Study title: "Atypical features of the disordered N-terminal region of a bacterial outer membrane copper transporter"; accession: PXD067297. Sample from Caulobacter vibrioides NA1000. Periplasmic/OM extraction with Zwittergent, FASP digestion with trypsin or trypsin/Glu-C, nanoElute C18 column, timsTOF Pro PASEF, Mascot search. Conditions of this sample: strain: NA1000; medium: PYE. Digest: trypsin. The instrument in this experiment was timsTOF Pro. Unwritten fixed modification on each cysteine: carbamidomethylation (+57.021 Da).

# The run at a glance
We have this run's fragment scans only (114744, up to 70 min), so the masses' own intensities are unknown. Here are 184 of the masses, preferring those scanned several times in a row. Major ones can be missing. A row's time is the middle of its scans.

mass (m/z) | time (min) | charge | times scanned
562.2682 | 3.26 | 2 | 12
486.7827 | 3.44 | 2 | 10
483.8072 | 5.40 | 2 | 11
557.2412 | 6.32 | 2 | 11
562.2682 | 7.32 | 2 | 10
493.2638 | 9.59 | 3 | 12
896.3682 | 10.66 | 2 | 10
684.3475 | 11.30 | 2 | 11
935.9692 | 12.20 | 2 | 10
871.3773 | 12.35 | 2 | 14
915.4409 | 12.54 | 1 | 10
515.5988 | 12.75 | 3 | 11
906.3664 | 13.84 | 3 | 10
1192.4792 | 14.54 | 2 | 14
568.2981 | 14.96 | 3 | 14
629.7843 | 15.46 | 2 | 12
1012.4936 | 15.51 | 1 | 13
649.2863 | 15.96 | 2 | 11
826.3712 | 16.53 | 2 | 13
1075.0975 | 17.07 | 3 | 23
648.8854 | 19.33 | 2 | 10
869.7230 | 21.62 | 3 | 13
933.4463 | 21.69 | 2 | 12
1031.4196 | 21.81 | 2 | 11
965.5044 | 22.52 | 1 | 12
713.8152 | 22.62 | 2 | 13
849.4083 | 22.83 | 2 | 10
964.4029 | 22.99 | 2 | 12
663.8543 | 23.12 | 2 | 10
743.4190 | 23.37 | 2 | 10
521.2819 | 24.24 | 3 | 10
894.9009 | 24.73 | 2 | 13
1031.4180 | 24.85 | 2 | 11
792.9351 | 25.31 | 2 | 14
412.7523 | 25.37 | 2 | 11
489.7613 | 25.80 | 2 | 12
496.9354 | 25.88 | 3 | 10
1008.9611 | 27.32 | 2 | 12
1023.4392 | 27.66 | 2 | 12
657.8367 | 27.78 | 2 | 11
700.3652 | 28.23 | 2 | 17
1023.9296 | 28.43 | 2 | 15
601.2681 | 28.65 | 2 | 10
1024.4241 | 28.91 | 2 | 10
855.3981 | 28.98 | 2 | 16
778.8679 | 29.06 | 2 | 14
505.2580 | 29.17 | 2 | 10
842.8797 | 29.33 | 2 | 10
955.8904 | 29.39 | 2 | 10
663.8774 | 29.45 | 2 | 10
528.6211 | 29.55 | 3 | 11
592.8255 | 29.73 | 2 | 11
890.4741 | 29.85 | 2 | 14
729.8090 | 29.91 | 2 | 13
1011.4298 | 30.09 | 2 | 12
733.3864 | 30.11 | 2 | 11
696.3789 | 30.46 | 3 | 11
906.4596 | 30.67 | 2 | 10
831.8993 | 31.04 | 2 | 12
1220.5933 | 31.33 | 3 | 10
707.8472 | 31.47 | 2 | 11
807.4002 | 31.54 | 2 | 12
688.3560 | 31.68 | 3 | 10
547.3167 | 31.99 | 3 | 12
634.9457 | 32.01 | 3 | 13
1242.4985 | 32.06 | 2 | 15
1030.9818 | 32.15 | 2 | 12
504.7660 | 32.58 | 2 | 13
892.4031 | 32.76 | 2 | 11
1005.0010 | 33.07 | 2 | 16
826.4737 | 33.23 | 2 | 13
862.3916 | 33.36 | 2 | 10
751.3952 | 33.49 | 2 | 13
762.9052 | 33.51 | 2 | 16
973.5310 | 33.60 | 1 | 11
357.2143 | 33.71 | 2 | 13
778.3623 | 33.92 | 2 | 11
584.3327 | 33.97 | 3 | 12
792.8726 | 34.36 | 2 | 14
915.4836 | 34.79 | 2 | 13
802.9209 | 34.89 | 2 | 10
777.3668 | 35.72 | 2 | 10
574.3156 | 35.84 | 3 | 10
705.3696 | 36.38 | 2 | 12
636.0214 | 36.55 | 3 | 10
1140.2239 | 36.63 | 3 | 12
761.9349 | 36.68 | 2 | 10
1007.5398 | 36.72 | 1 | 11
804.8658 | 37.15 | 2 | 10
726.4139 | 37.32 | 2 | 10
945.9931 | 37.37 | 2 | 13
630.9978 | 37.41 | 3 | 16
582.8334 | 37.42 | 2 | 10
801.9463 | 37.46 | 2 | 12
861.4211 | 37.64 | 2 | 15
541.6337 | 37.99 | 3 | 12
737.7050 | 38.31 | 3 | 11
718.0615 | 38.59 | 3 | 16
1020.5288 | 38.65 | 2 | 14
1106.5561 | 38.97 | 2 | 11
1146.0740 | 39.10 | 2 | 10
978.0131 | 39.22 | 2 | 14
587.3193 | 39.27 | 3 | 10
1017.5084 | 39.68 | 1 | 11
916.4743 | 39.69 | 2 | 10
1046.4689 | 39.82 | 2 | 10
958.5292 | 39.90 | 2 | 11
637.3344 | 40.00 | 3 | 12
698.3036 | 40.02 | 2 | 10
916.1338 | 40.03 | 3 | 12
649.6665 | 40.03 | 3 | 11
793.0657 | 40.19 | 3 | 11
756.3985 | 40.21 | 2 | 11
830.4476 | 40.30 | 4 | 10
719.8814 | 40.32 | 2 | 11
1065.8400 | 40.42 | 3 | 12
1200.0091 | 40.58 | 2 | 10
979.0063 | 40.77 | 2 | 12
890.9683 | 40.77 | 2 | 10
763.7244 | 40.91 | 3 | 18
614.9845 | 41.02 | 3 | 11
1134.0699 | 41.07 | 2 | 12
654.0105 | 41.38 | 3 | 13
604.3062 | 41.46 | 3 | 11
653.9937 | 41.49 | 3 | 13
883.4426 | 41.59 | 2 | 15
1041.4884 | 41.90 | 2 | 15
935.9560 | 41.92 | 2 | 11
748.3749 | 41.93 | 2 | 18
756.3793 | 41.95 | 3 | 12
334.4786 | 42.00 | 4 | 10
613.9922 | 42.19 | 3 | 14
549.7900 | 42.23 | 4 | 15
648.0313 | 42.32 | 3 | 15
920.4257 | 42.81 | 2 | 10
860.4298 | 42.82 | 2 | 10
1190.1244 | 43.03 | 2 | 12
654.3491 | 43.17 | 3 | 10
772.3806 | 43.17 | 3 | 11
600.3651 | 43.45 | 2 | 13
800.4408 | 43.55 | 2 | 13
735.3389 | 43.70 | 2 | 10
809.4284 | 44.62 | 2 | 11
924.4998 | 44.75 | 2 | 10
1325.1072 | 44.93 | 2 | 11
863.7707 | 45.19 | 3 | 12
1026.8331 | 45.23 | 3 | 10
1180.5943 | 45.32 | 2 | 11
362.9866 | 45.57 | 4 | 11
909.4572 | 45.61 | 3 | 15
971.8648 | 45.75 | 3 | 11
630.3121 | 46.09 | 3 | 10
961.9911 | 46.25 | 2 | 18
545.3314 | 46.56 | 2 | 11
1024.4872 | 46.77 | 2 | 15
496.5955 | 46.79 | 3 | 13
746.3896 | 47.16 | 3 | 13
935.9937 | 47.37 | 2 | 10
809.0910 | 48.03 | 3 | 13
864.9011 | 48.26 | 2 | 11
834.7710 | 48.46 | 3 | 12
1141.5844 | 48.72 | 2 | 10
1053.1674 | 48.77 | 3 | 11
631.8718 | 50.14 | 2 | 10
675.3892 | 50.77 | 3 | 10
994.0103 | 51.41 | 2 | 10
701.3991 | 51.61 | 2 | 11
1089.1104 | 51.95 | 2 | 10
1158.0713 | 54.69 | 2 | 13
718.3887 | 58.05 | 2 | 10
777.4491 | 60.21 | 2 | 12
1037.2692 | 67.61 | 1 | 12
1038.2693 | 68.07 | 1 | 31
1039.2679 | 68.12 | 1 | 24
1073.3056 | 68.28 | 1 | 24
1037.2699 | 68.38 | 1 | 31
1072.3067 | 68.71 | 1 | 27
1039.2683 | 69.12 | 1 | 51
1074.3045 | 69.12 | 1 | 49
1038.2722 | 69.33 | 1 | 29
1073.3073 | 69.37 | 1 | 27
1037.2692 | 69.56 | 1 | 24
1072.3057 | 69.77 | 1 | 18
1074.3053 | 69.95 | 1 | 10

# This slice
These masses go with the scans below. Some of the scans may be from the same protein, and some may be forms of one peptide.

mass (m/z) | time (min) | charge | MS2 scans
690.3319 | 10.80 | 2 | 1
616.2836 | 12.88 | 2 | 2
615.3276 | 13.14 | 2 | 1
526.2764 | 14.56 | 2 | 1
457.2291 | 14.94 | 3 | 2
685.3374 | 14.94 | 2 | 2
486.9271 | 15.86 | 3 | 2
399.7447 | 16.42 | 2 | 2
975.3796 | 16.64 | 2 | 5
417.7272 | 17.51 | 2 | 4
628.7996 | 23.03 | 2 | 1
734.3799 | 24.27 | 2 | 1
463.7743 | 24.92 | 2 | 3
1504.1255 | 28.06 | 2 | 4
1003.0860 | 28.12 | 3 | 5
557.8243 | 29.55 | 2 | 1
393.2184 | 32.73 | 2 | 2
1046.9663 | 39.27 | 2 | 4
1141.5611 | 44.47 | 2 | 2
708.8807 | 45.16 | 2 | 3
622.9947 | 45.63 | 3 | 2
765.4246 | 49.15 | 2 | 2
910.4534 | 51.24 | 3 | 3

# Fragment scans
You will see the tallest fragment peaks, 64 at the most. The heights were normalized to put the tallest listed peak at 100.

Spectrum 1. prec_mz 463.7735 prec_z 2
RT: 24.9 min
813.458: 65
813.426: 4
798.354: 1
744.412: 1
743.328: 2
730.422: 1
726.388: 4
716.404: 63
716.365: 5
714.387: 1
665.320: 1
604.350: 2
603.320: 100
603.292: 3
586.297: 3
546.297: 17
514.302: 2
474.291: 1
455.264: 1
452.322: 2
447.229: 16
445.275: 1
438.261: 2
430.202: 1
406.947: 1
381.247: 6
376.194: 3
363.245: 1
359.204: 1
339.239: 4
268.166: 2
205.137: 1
Peaks accounted for: 376.194 -> y3 +NSR, 447.229 -> y4 +A, 546.297 -> y5 +V, 603.320 -> y6 +G, 716.404 -> y7 +L, 813.458 -> y8 +P, 381.247 -> b4, 430.202 -> y4-NH3, 586.297 -> y6-NH3, 455.264 -> parent-NH3^2, 268.166 -> int. PLG
Match: LPLGVANSR
Match probability: 0.99

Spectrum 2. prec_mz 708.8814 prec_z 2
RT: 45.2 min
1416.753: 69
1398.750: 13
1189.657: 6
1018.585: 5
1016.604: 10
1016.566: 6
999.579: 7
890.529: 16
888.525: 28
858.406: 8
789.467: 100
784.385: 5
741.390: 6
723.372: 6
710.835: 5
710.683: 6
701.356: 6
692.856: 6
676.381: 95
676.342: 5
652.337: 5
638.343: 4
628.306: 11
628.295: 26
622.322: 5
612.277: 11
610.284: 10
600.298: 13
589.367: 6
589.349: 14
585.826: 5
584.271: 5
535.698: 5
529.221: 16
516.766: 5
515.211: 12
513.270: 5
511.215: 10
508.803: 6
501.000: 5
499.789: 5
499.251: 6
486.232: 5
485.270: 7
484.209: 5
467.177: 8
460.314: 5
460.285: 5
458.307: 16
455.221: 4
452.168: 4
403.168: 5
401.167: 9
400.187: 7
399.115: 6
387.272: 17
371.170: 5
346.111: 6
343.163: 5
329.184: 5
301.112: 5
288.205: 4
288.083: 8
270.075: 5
Peaks accounted for: 288.205 -> y2 +LR, 387.272 -> y3 +V, 458.307 -> y4 +A, 589.349 -> y5 +M, 676.381 -> y6 +S, 789.467 -> y7 +I, 888.525 -> y8 +V, 1016.604 -> y9 +Q, 508.803 -> y9^2, 652.337 -> y12^2 +DGD, 401.167 -> b4, 529.221 -> b5 +Q, 628.295 -> b6 +V, 741.390 -> b7 +I, 999.579 -> y9-NH3, 499.789 -> y9-H2O^2, 585.826 -> y11-H2O^2, 511.215 -> b5-H2O, 610.284 -> b6-H2O, 723.372 -> b7-H2O, 600.298 -> a6, 1416.753 -> parent, 288.083 -> int. DGD, 301.112 -> int. GDQ, 343.163 -> int. DQV
Match: LDGDQVISMAVLR
Match probability: 0.99

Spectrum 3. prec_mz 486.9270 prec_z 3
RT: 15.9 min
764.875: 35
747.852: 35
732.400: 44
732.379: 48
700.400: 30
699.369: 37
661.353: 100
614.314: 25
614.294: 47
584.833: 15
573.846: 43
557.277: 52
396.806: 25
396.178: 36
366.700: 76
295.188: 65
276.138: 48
Peaks accounted for: 661.353 -> y6, 732.379 -> y7 +A, 366.700 -> y7^2, 557.277 -> b6, 614.294 -> b7 +G
Match: TGRGGQGLAAQDLSK
Match probability: 0.90

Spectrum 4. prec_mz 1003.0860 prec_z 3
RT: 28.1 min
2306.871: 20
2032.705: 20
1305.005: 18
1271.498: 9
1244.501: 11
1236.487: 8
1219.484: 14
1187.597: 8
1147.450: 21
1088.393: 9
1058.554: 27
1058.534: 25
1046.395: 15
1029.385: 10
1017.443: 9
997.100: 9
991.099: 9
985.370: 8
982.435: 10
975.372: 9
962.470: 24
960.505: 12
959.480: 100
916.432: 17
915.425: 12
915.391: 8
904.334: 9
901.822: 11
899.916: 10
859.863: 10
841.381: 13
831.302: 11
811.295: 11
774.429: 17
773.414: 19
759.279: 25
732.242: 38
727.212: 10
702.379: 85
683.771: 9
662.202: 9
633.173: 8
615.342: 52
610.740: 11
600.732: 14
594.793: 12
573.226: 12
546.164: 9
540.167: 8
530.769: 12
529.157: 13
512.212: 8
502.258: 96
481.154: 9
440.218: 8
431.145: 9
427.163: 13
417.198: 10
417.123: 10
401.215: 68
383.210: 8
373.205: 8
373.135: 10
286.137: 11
Peaks accounted for: 401.215 -> y3 +PER, 502.258 -> y4 +T, 615.342 -> y5 +L, 702.379 -> y6 +S, 773.414 -> y7 +A, 959.480 -> y9 +GE, 1058.554 -> y10 +V, 1187.597 -> y11 +E, 859.863 -> y16^2, 573.226 -> b6, 759.279 -> b8 +GE, 975.372 -> b10 +DT, 1046.395 -> b11 +A, 1147.450 -> b12 +T, 383.210 -> y3-H2O, 1271.498 -> b14-H2O, 997.100 -> parent-H2O^3, 373.135 -> int. ADGE, 417.123 -> int. DGDE
Match: AADGEEGEDTATAADDGDEEVGEASLTPER
Match probability: 0.90

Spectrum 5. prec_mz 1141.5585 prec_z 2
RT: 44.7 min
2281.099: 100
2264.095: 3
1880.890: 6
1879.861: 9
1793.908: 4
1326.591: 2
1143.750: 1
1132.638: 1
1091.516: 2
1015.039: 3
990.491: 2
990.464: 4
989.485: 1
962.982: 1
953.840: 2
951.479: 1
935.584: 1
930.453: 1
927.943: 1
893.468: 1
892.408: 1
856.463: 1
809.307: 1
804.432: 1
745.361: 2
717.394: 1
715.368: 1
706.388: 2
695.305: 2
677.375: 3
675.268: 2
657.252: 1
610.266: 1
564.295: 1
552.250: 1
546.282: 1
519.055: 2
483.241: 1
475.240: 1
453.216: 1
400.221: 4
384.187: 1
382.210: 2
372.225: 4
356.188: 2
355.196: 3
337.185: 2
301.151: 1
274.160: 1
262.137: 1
Peaks accounted for: no ion series assigned
Match: not identified

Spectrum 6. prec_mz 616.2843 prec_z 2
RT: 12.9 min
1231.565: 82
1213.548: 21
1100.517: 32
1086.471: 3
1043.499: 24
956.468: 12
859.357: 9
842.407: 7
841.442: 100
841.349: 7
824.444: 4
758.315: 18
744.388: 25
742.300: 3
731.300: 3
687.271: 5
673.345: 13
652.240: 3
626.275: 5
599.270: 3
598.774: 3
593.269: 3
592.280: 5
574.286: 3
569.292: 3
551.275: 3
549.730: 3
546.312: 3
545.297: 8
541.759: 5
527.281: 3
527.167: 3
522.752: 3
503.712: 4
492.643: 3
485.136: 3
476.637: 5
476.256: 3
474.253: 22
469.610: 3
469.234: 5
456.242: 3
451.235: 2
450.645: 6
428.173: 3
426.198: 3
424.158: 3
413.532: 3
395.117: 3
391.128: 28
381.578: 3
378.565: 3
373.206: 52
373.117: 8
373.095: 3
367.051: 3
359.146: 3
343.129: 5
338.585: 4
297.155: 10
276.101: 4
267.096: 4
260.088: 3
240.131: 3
Peaks accounted for: 373.206 -> y3 +PEK, 474.253 -> y4 +T, 545.297 -> y5 +A, 673.345 -> y6 +Q, 744.388 -> y7 +A, 841.442 -> y8 +P, 956.468 -> y9 +D, 1043.499 -> y10 +S, 1100.517 -> y11 +G, 276.101 -> b3 +MGS, 391.128 -> b4 +D, 687.271 -> b7 +PAQ, 758.315 -> b8 +A, 859.357 -> b9 +T, 456.242 -> y4-H2O, 527.281 -> y5-H2O, 541.759 -> y11-H2O^2, 373.117 -> b4-H2O, 841.349 -> b9-H2O, 1231.565 -> parent, 260.088 -> int. GSD, 297.155 -> int. PAQ
Match: MGSDPAQATPEK
Match probability: 0.99

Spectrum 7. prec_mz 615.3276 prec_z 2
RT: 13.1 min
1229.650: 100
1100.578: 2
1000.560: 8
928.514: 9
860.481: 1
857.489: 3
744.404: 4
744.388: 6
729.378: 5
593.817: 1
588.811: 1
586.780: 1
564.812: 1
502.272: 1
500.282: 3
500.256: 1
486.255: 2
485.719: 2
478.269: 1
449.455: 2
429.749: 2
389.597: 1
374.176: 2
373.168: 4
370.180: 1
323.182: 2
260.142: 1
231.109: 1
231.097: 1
Peaks accounted for: 744.404 -> y7, 857.489 -> y8 +L, 928.514 -> y9 +A, 500.282 -> y10^2 +A, 564.812 -> y11^2 +E, 231.097 -> b2 +TE, 373.168 -> b4 +AA, 486.255 -> b5 +L, 729.378 -> b7 +KD, 1229.650 -> parent
Match: TEAALKDTPGAR
Match probability: 0.99

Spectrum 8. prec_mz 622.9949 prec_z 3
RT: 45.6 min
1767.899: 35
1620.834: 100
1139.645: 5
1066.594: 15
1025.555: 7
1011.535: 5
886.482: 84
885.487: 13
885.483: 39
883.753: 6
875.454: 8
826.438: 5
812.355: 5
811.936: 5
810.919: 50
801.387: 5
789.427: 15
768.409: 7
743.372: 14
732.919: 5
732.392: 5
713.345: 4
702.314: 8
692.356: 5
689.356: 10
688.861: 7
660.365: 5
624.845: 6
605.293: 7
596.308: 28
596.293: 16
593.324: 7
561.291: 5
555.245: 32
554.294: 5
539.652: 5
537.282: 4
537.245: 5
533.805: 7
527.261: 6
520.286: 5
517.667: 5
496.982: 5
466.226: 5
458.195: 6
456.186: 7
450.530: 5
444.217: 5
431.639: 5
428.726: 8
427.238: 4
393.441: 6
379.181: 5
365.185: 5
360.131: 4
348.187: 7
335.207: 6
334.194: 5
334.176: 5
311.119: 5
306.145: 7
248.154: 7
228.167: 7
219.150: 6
Peaks accounted for: 348.187 -> y4, 596.308 -> y6 +FT, 743.372 -> y7 +F, 428.726 -> y8^2 +L, 1066.594 -> y10 +PL, 533.805 -> y10^2, 1620.834 -> y16, 810.919 -> y16^2, 1767.899 -> y17 +F, 334.176 -> b3 +VFS, 801.387 -> b8, 1011.535 -> b10 +PL, 875.454 -> y17-H2O^2, 219.150 -> a2, 306.145 -> int. FSA
Match: VFSASTHAPLLFFTSGGK
Match probability: 0.90

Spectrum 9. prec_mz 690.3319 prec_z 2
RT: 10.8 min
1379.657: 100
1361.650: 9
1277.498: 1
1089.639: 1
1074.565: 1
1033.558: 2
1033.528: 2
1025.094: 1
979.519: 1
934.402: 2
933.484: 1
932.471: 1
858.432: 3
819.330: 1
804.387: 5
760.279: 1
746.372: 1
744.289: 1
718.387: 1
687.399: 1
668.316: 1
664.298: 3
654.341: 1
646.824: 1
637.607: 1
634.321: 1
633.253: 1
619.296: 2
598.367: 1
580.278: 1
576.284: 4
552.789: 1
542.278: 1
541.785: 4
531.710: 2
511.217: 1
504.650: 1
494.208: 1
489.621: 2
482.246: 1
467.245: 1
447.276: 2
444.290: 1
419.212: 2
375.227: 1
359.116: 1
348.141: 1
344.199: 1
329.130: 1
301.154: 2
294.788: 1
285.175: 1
Peaks accounted for: 804.387 -> y7, 932.471 -> y8 +K, 1033.528 -> y9 +T, 552.789 -> y10^2 +A, 646.824 -> y12^2 +GM, 576.284 -> b6, 934.402 -> b9 +NED, 329.130 -> b4-H2O, 494.208 -> b10-H2O^2, 1379.657 -> parent
Match: SGMATKNEDAVTR
Match probability: 0.90

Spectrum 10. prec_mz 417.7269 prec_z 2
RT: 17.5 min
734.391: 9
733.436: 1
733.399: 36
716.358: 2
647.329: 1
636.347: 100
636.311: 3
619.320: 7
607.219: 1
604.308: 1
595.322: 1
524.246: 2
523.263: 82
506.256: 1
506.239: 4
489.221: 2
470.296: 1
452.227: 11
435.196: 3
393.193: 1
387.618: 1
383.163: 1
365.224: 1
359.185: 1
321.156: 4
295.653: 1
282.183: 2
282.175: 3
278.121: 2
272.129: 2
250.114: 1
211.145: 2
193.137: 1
Peaks accounted for: 452.227 -> y3 +NYR, 523.263 -> y4 +A, 636.347 -> y5 +L, 733.399 -> y6 +P, 321.156 -> y2-NH3, 435.196 -> y3-NH3, 506.239 -> y4-NH3, 619.320 -> y5-NH3, 365.224 -> b4-H2O, 211.145 -> int. PL, 282.183 -> int. PLA
Match: TPLANYR
Match probability: 0.99

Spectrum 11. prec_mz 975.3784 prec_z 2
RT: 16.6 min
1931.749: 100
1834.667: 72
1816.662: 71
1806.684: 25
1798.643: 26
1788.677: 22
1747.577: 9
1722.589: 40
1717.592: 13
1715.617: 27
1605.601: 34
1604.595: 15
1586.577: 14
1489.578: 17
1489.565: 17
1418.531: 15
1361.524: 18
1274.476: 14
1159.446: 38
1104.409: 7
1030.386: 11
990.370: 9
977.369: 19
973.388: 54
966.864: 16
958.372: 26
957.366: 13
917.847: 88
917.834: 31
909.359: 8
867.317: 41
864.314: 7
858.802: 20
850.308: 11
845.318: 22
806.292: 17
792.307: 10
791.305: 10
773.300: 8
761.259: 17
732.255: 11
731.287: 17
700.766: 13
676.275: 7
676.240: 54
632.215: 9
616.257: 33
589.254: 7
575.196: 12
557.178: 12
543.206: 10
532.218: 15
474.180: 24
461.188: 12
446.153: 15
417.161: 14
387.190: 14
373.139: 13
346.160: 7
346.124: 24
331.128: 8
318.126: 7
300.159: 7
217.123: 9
Peaks accounted for: 217.123 -> y2 +TP, 346.160 -> y3 +E, 461.188 -> y4 +D, 532.218 -> y5 +A, 589.254 -> y6 +G, 676.275 -> y7 +S, 791.305 -> y8 +D, 977.369 -> y10 +GE, 300.159 -> b3 +LAD, 387.190 -> b4 +S, 616.257 -> b7 +GGD, 731.287 -> b8 +D, 845.318 -> b9 +N, 973.388 -> b10 +Q, 1159.446 -> b12 +GE, 1274.476 -> b13 +D, 1361.524 -> b14 +S, 1418.531 -> b15 +G, 1489.565 -> b16 +A, 1604.595 -> b17 +D, 1834.667 -> b19 +ET, 773.300 -> y8-H2O, 1586.577 -> b17-H2O, 1715.617 -> b18-H2O, 1816.662 -> b19-H2O, 1806.684 -> a19, 966.864 -> parent-NH3^2, 346.124 -> int. DET, 417.161 -> int. ADET
Match: LADSGGDDNQGEDSGADETP
Match probability: 0.99

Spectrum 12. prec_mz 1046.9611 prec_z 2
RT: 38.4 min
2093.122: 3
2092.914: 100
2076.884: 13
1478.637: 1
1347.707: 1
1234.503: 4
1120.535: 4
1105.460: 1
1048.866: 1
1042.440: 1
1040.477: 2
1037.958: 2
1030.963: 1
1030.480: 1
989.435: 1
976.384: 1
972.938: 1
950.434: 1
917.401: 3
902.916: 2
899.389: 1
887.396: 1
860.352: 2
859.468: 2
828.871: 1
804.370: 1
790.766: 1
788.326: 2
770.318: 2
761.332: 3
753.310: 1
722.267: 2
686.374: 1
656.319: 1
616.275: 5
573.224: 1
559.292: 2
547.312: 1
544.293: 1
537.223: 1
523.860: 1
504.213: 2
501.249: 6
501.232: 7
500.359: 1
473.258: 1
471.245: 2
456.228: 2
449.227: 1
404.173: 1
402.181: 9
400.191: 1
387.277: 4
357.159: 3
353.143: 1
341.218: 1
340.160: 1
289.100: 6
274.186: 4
Peaks accounted for: 274.186 -> y2 +VR, 387.277 -> y3 +I, 500.359 -> y4 +L, 859.468 -> y7 +DED, 902.916 -> y16^2, 289.100 -> b2 +CQ, 402.181 -> b3 +I, 501.249 -> b4 +V, 616.275 -> b5 +D, 788.326 -> b7 +GD, 770.318 -> b7-H2O, 473.258 -> a4, 1037.958 -> parent-H2O^2, 2092.914 -> parent
Match: CQIVDGDADMEDEDLIVR
Match probability: 0.99

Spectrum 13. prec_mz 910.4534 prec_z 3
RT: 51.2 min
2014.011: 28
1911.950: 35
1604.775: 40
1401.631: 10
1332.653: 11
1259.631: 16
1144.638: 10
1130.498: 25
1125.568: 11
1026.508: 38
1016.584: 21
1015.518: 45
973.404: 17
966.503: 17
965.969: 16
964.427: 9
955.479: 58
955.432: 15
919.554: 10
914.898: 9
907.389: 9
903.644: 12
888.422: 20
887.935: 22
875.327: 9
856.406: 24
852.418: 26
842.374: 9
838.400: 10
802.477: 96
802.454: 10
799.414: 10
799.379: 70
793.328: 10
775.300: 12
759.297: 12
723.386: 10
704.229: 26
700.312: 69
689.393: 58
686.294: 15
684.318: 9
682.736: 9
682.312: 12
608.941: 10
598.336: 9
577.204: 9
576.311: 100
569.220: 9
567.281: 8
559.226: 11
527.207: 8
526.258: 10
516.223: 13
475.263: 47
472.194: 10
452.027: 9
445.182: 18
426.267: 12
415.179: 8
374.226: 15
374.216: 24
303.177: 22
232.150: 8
Peaks accounted for: 303.177 -> y3 +AGR, 374.216 -> y4 +A, 475.263 -> y5 +T, 576.311 -> y6 +T, 689.393 -> y7 +L, 802.477 -> y8 +L, 1016.584 -> y10 +DV, 1144.638 -> y11 +Q, 1604.775 -> y15, 852.418 -> y16^2 +V, 887.935 -> y17^2 +A, 965.969 -> y19^2 +GV, 1015.518 -> y20^2 +V, 415.179 -> b4, 700.312 -> b7 +DGI, 799.379 -> b8 +V, 856.406 -> b9 +G, 955.479 -> b10 +V, 1026.508 -> b11 +A, 1125.568 -> b12 +V, 569.220 -> b6-H2O, 682.312 -> b7-H2O, 838.400 -> b9-H2O, 445.182 -> int. AVCN
Match: LDEGDGIVGVAVCNADQDVLLTTAAGR
Match probability: 0.99

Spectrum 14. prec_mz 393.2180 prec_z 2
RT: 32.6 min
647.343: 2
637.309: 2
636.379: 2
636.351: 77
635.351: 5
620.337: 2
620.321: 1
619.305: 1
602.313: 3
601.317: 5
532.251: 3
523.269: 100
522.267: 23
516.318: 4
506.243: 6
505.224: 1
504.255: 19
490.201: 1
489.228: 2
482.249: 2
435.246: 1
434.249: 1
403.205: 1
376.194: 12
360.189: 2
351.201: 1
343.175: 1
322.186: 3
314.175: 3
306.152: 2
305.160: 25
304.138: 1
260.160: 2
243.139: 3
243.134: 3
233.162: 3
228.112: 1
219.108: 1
Peaks accounted for: no ion series assigned
Match: unassigned

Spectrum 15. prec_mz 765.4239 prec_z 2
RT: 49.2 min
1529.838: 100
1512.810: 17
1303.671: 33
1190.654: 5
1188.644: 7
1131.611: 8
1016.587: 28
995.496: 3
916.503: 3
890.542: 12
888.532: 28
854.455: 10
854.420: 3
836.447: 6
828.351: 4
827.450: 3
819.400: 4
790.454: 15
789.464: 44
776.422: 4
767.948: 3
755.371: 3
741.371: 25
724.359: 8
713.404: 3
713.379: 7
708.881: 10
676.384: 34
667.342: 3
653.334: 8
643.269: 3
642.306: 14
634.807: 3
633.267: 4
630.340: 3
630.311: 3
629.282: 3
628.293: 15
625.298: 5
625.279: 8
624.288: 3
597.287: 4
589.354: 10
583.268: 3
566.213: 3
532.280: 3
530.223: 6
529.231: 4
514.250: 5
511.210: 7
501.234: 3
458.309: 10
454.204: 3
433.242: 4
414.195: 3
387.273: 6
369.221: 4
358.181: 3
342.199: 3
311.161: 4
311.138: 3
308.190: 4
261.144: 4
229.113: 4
Against scan 2, the neutral mass is about 113.09 Da heavier. Recurring here: that scan's y3, y4, y5, y6, y7, y8 and y9. Moved by the same mass, divided by the ion's charge: that scan's b4 to 514.250 (b5 here), b5 to 642.306 (b6 here), b6 to 741.371 (b7 here), y12^2 to 708.881 (y13^2 here).
Peaks accounted for: 387.273 -> y3 +VLR, 458.309 -> y4 +A, 589.354 -> y5 +M, 676.384 -> y6 +S, 789.464 -> y7 +I, 888.532 -> y8 +V, 1016.587 -> y9 +Q, 1131.611 -> y10 +D, 1188.644 -> y11 +G, 1303.671 -> y12 +D, 708.881 -> y13^2 +L, 342.199 -> b3 +LLD, 514.250 -> b5 +GD, 642.306 -> b6 +Q, 741.371 -> b7 +V, 854.455 -> b8 +I, 624.288 -> b6-H2O, 625.279 -> b6-NH3, 724.359 -> b7-NH3, 836.447 -> b8-H2O, 713.379 -> a7, 1529.838 -> parent
Match: LLDGDQVISMAVLR
Match probability: 0.99

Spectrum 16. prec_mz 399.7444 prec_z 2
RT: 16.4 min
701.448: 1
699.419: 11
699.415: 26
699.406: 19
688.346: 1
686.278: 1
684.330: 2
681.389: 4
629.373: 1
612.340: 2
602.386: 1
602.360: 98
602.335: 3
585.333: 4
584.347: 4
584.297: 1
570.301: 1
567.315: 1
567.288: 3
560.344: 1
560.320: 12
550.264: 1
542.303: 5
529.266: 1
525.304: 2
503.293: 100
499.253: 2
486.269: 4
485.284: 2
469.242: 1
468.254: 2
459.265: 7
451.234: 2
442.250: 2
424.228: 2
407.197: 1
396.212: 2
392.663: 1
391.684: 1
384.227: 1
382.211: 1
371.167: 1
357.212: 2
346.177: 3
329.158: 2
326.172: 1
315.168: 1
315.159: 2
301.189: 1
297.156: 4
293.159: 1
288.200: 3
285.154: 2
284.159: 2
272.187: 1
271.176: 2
Peaks accounted for: 288.200 -> y2 +IR, 503.293 -> y4 +SQ, 602.360 -> y5 +V, 699.415 -> y6 +P, 271.176 -> y2-NH3, 485.284 -> y4-H2O, 486.269 -> y4-NH3, 584.347 -> y5-H2O, 585.333 -> y5-NH3, 284.159 -> int. PVS, 297.156 -> int. VSQ-H2O, 315.168 -> int. VSQ, 525.304 -> int. PVSQI
Match: VPVSQIR
Match probability: 0.99

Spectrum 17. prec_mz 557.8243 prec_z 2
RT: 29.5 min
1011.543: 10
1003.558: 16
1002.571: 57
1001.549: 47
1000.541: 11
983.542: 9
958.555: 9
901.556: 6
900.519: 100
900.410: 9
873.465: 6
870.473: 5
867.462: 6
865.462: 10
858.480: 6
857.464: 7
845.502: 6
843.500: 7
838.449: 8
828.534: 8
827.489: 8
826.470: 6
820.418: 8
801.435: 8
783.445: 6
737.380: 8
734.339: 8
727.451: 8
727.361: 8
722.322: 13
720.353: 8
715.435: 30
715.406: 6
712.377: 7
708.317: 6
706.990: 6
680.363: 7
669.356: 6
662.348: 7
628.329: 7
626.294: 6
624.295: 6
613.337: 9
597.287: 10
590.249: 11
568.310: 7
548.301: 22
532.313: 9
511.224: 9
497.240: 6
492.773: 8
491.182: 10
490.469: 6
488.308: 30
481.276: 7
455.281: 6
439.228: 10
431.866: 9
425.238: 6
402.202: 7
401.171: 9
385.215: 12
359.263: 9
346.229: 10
Peaks accounted for: 359.263 -> y3 +VLK, 488.308 -> y4 +E, 715.435 -> y6 +NL, 843.500 -> y7 +Q, 900.519 -> y8 +G, 1001.549 -> y9 +T, 826.470 -> y7-NH3, 983.542 -> y9-H2O, 492.773 -> y9-NH3^2, 497.240 -> b5-NH3
Match: ITGQNLEVLK
Match probability: 0.99

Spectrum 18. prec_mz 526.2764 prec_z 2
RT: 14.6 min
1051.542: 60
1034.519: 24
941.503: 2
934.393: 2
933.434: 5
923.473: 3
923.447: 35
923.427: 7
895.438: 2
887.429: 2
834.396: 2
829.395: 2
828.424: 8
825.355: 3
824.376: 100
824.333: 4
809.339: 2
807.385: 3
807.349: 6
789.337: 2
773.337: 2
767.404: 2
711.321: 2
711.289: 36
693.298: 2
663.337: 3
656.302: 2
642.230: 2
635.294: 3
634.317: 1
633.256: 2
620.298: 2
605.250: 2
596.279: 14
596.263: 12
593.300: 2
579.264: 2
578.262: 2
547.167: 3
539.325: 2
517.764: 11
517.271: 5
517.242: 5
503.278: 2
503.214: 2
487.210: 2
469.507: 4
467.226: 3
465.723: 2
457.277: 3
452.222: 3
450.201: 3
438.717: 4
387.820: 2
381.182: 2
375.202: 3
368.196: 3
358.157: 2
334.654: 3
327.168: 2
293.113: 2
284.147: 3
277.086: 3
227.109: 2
Peaks accounted for: 467.226 -> y3 +YER, 596.263 -> y4 +E, 711.289 -> y5 +D, 824.376 -> y6 +L, 923.447 -> y7 +V, 450.201 -> y3-NH3, 578.262 -> y4-H2O, 807.349 -> y6-NH3, 517.271 -> parent-H2O^2, 517.764 -> parent-NH3^2, 1051.542 -> parent, 293.113 -> int. EY, 358.157 -> int. LDE
Match: KVLDEYER
Match probability: 0.99

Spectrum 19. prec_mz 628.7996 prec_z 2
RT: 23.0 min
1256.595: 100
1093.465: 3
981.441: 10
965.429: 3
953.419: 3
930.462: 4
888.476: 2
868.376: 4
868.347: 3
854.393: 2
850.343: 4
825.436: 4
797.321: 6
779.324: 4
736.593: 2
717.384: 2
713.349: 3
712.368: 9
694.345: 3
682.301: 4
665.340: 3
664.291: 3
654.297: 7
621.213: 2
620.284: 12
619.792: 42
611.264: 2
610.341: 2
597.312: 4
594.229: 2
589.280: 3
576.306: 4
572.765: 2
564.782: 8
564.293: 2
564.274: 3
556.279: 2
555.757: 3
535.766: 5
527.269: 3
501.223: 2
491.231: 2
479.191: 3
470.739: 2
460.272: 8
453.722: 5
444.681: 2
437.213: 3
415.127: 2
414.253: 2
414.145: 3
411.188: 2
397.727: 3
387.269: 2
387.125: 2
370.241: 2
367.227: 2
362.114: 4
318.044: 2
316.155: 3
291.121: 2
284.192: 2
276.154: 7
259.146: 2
Peaks accounted for: 276.154 -> y2 +EK, 460.272 -> y4 +AI, 712.368 -> y6 +HD, 825.436 -> y7 +L, 535.766 -> y9^2 +MN, 564.274 -> y10^2 +G, 682.301 -> b6, 797.321 -> b7 +D, 868.376 -> b8 +A, 981.441 -> b9 +I, 491.231 -> b9^2, 555.757 -> b10^2 +E, 694.345 -> y6-H2O, 414.145 -> b4-H2O, 415.127 -> b4-NH3, 664.291 -> b6-H2O, 779.324 -> b7-H2O, 850.343 -> b8-H2O, 1093.465 -> b10-NH3, 654.297 -> a6, 619.792 -> parent-H2O^2, 620.284 -> parent-NH3^2, 1256.595 -> parent, 437.213 -> int. LHDA
Match: EGMNLHDAIEK
Match probability: 0.99

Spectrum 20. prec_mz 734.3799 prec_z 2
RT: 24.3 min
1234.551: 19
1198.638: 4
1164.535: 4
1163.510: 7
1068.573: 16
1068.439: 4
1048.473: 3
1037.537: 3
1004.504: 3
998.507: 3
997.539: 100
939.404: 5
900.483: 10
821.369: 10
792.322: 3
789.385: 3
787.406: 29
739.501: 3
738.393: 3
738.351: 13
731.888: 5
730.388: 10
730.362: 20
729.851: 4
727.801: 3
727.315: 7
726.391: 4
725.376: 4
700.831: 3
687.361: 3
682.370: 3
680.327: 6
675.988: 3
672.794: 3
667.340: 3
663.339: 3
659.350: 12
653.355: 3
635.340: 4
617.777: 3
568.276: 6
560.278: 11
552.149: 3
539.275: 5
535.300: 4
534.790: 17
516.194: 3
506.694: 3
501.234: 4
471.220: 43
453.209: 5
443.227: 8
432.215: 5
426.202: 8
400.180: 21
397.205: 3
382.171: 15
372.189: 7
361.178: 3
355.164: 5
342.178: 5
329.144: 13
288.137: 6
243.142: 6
Peaks accounted for: 361.178 -> y3 +GER, 432.215 -> y4 +A, 560.278 -> y5 +Q, 659.350 -> y6 +V, 730.388 -> y7 +A, 787.406 -> y8 +G, 900.483 -> y9 +I, 997.539 -> y10 +P, 1068.573 -> y11 +A, 534.790 -> y11^2, 663.339 -> y14^2 +GAE, 400.180 -> b5, 471.220 -> b6 +A, 568.276 -> b7 +P, 382.171 -> b5-H2O, 453.209 -> b6-H2O, 725.376 -> parent-H2O^2, 329.144 -> int. AGAE
Match: AAGAEAPIGAVQAGER
Match probability: 0.99

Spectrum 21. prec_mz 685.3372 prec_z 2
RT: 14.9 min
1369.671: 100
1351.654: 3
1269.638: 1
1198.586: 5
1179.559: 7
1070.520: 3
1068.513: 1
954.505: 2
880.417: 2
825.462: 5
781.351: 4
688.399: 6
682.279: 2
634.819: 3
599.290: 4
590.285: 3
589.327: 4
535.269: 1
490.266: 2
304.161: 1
Peaks accounted for: 304.161 -> y2 +ER, 490.266 -> y4 +SV, 589.327 -> y5 +V, 688.399 -> y6 +V, 825.462 -> y7 +H, 954.505 -> y8 +E, 535.269 -> y9^2 +D, 599.290 -> y10^2 +Q, 634.819 -> y11^2 +A, 682.279 -> b6, 781.351 -> b7 +V, 880.417 -> b8 +V, 1179.559 -> y10-H2O, 590.285 -> y10-H2O^2, 1369.671 -> parent
Match: TAQDEHVVSVER
Match probability: 0.99

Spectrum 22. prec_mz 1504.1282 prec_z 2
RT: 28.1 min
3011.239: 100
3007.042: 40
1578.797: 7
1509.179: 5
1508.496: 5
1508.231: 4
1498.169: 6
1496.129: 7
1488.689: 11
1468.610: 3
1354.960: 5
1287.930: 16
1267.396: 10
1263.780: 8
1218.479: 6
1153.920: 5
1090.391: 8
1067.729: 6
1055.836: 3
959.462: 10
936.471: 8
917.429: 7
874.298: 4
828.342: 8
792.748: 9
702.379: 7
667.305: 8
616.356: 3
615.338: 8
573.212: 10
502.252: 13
Same neutral mass as scan 4, at another charge and at about the same time. Shared peaks include that scan's b6, y4, y5, y6 and y9.
Peaks accounted for: 502.252 -> y4, 615.338 -> y5 +L, 702.379 -> y6 +S, 959.462 -> y9 +GEA, 1488.689 -> y14, 1468.610 -> y29^2, 573.212 -> b6, 874.298 -> b9 +GED, 1218.479 -> b13
Match: AADGEEGEDTATAADDGDEEVGEASLTPER
Match probability: 0.90

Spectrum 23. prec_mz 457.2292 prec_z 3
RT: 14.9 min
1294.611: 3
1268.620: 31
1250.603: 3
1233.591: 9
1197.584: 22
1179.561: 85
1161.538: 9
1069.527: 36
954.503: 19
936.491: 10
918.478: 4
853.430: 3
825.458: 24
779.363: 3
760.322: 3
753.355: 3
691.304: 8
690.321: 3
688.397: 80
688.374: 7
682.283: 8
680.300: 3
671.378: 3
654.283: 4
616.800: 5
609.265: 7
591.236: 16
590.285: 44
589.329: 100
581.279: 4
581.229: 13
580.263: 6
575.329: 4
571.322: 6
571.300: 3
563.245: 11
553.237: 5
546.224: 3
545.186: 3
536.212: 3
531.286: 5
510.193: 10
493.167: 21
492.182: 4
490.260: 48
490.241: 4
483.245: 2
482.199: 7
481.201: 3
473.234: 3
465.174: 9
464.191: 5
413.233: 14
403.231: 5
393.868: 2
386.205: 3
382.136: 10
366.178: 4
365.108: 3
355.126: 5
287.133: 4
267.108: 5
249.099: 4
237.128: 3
The same neutral mass as scan 21, in a different charge state and at about the same time. Recurring here: scan 21's b6, y4, y5, y6, y7 and y8.
Peaks accounted for: 403.231 -> y3 +VER, 490.260 -> y4 +S, 589.329 -> y5 +V, 688.397 -> y6 +V, 825.458 -> y7 +H, 413.233 -> y7^2, 954.503 -> y8 +E, 1069.527 -> y9 +D, 1197.584 -> y10 +Q, 1268.620 -> y11 +A, 682.283 -> b6, 287.133 -> y2-NH3, 386.205 -> y3-NH3, 473.234 -> y4-NH3, 571.322 -> y5-H2O, 671.378 -> y6-NH3, 936.491 -> y8-H2O, 1179.561 -> y10-H2O, 590.285 -> y10-H2O^2, 1250.603 -> y11-H2O, 654.283 -> a6, 249.099 -> int. EH-H2O, 267.108 -> int. EH, 366.178 -> int. EHV, 382.136 -> int. DEH, 481.201 -> int. DEHV, 510.193 -> int. QDEH
Match: TAQDEHVVSVER
Match probability: 0.99

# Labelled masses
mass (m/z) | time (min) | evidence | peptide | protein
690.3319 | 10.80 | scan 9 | SGMATKNEDAVTR | gyrA
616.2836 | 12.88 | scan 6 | MGSDPAQATPEK | Creatinine amidohydrolase family protein (A0A0H3CFN8)
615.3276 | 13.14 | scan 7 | TEAALKDTPGAR | acrB5
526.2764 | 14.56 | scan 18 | KVLDEYER | acrB5
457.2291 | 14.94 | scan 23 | TAQDEHVVSVER | gyrA
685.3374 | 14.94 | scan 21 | TAQDEHVVSVER | gyrA
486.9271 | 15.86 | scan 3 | TGRGGQGLAAQDLSK | gyrA
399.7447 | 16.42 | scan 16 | VPVSQIR | gyrA
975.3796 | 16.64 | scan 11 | LADSGGDDNQGEDSGADETP | gyrA
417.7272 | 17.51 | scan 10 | TPLANYR | gyrA
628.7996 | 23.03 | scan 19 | EGMNLHDAIEK | acrB5
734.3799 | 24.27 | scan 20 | AAGAEAPIGAVQAGER | acrB5
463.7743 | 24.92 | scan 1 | LPLGVANSR | gyrA
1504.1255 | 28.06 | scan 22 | AADGEEGEDTATAADDGDEEVGEASLTPER | gyrA
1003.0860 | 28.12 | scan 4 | AADGEEGEDTATAADDGDEEVGEASLTPER | gyrA
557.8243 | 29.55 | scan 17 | ITGQNLEVLK | acrB5
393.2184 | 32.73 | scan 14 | unknown | -
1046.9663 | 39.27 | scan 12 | CQIVDGDADMEDEDLIVR | gyrA
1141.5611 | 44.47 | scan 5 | unknown | -
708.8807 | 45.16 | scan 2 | LDGDQVISMAVLR | gyrA
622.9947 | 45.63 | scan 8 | VFSASTHAPLLFFTSGGK | gyrA
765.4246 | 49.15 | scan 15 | LLDGDQVISMAVLR | gyrA
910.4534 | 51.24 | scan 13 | LDEGDGIVGVAVCNADQDVLLTTAAGR | gyrA

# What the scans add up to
- Scans 1, 2, 3, 4, 8, 9, 10, 11, 12, 13, 15, 16, 21, 22 and 23: 13 peptides of DNA gyrase subunit A (gyrA, A0A0H3C8L4). These scans cover residues 519-536, 552-558, 568-598, 607-615, 679-705, 730-743, 765-794, 825-839, 868-874 and 888-919 of its 919 residues.
- Scans 7, 17, 18, 19 and 20: 5 peptides of Cation/multidrug efflux pump acrB5 (acrB5, A0A0H3CCP7). These scans cover residues 210-225, 302-309, 668-677, 683-694 and 944-954 of its 1022 residues.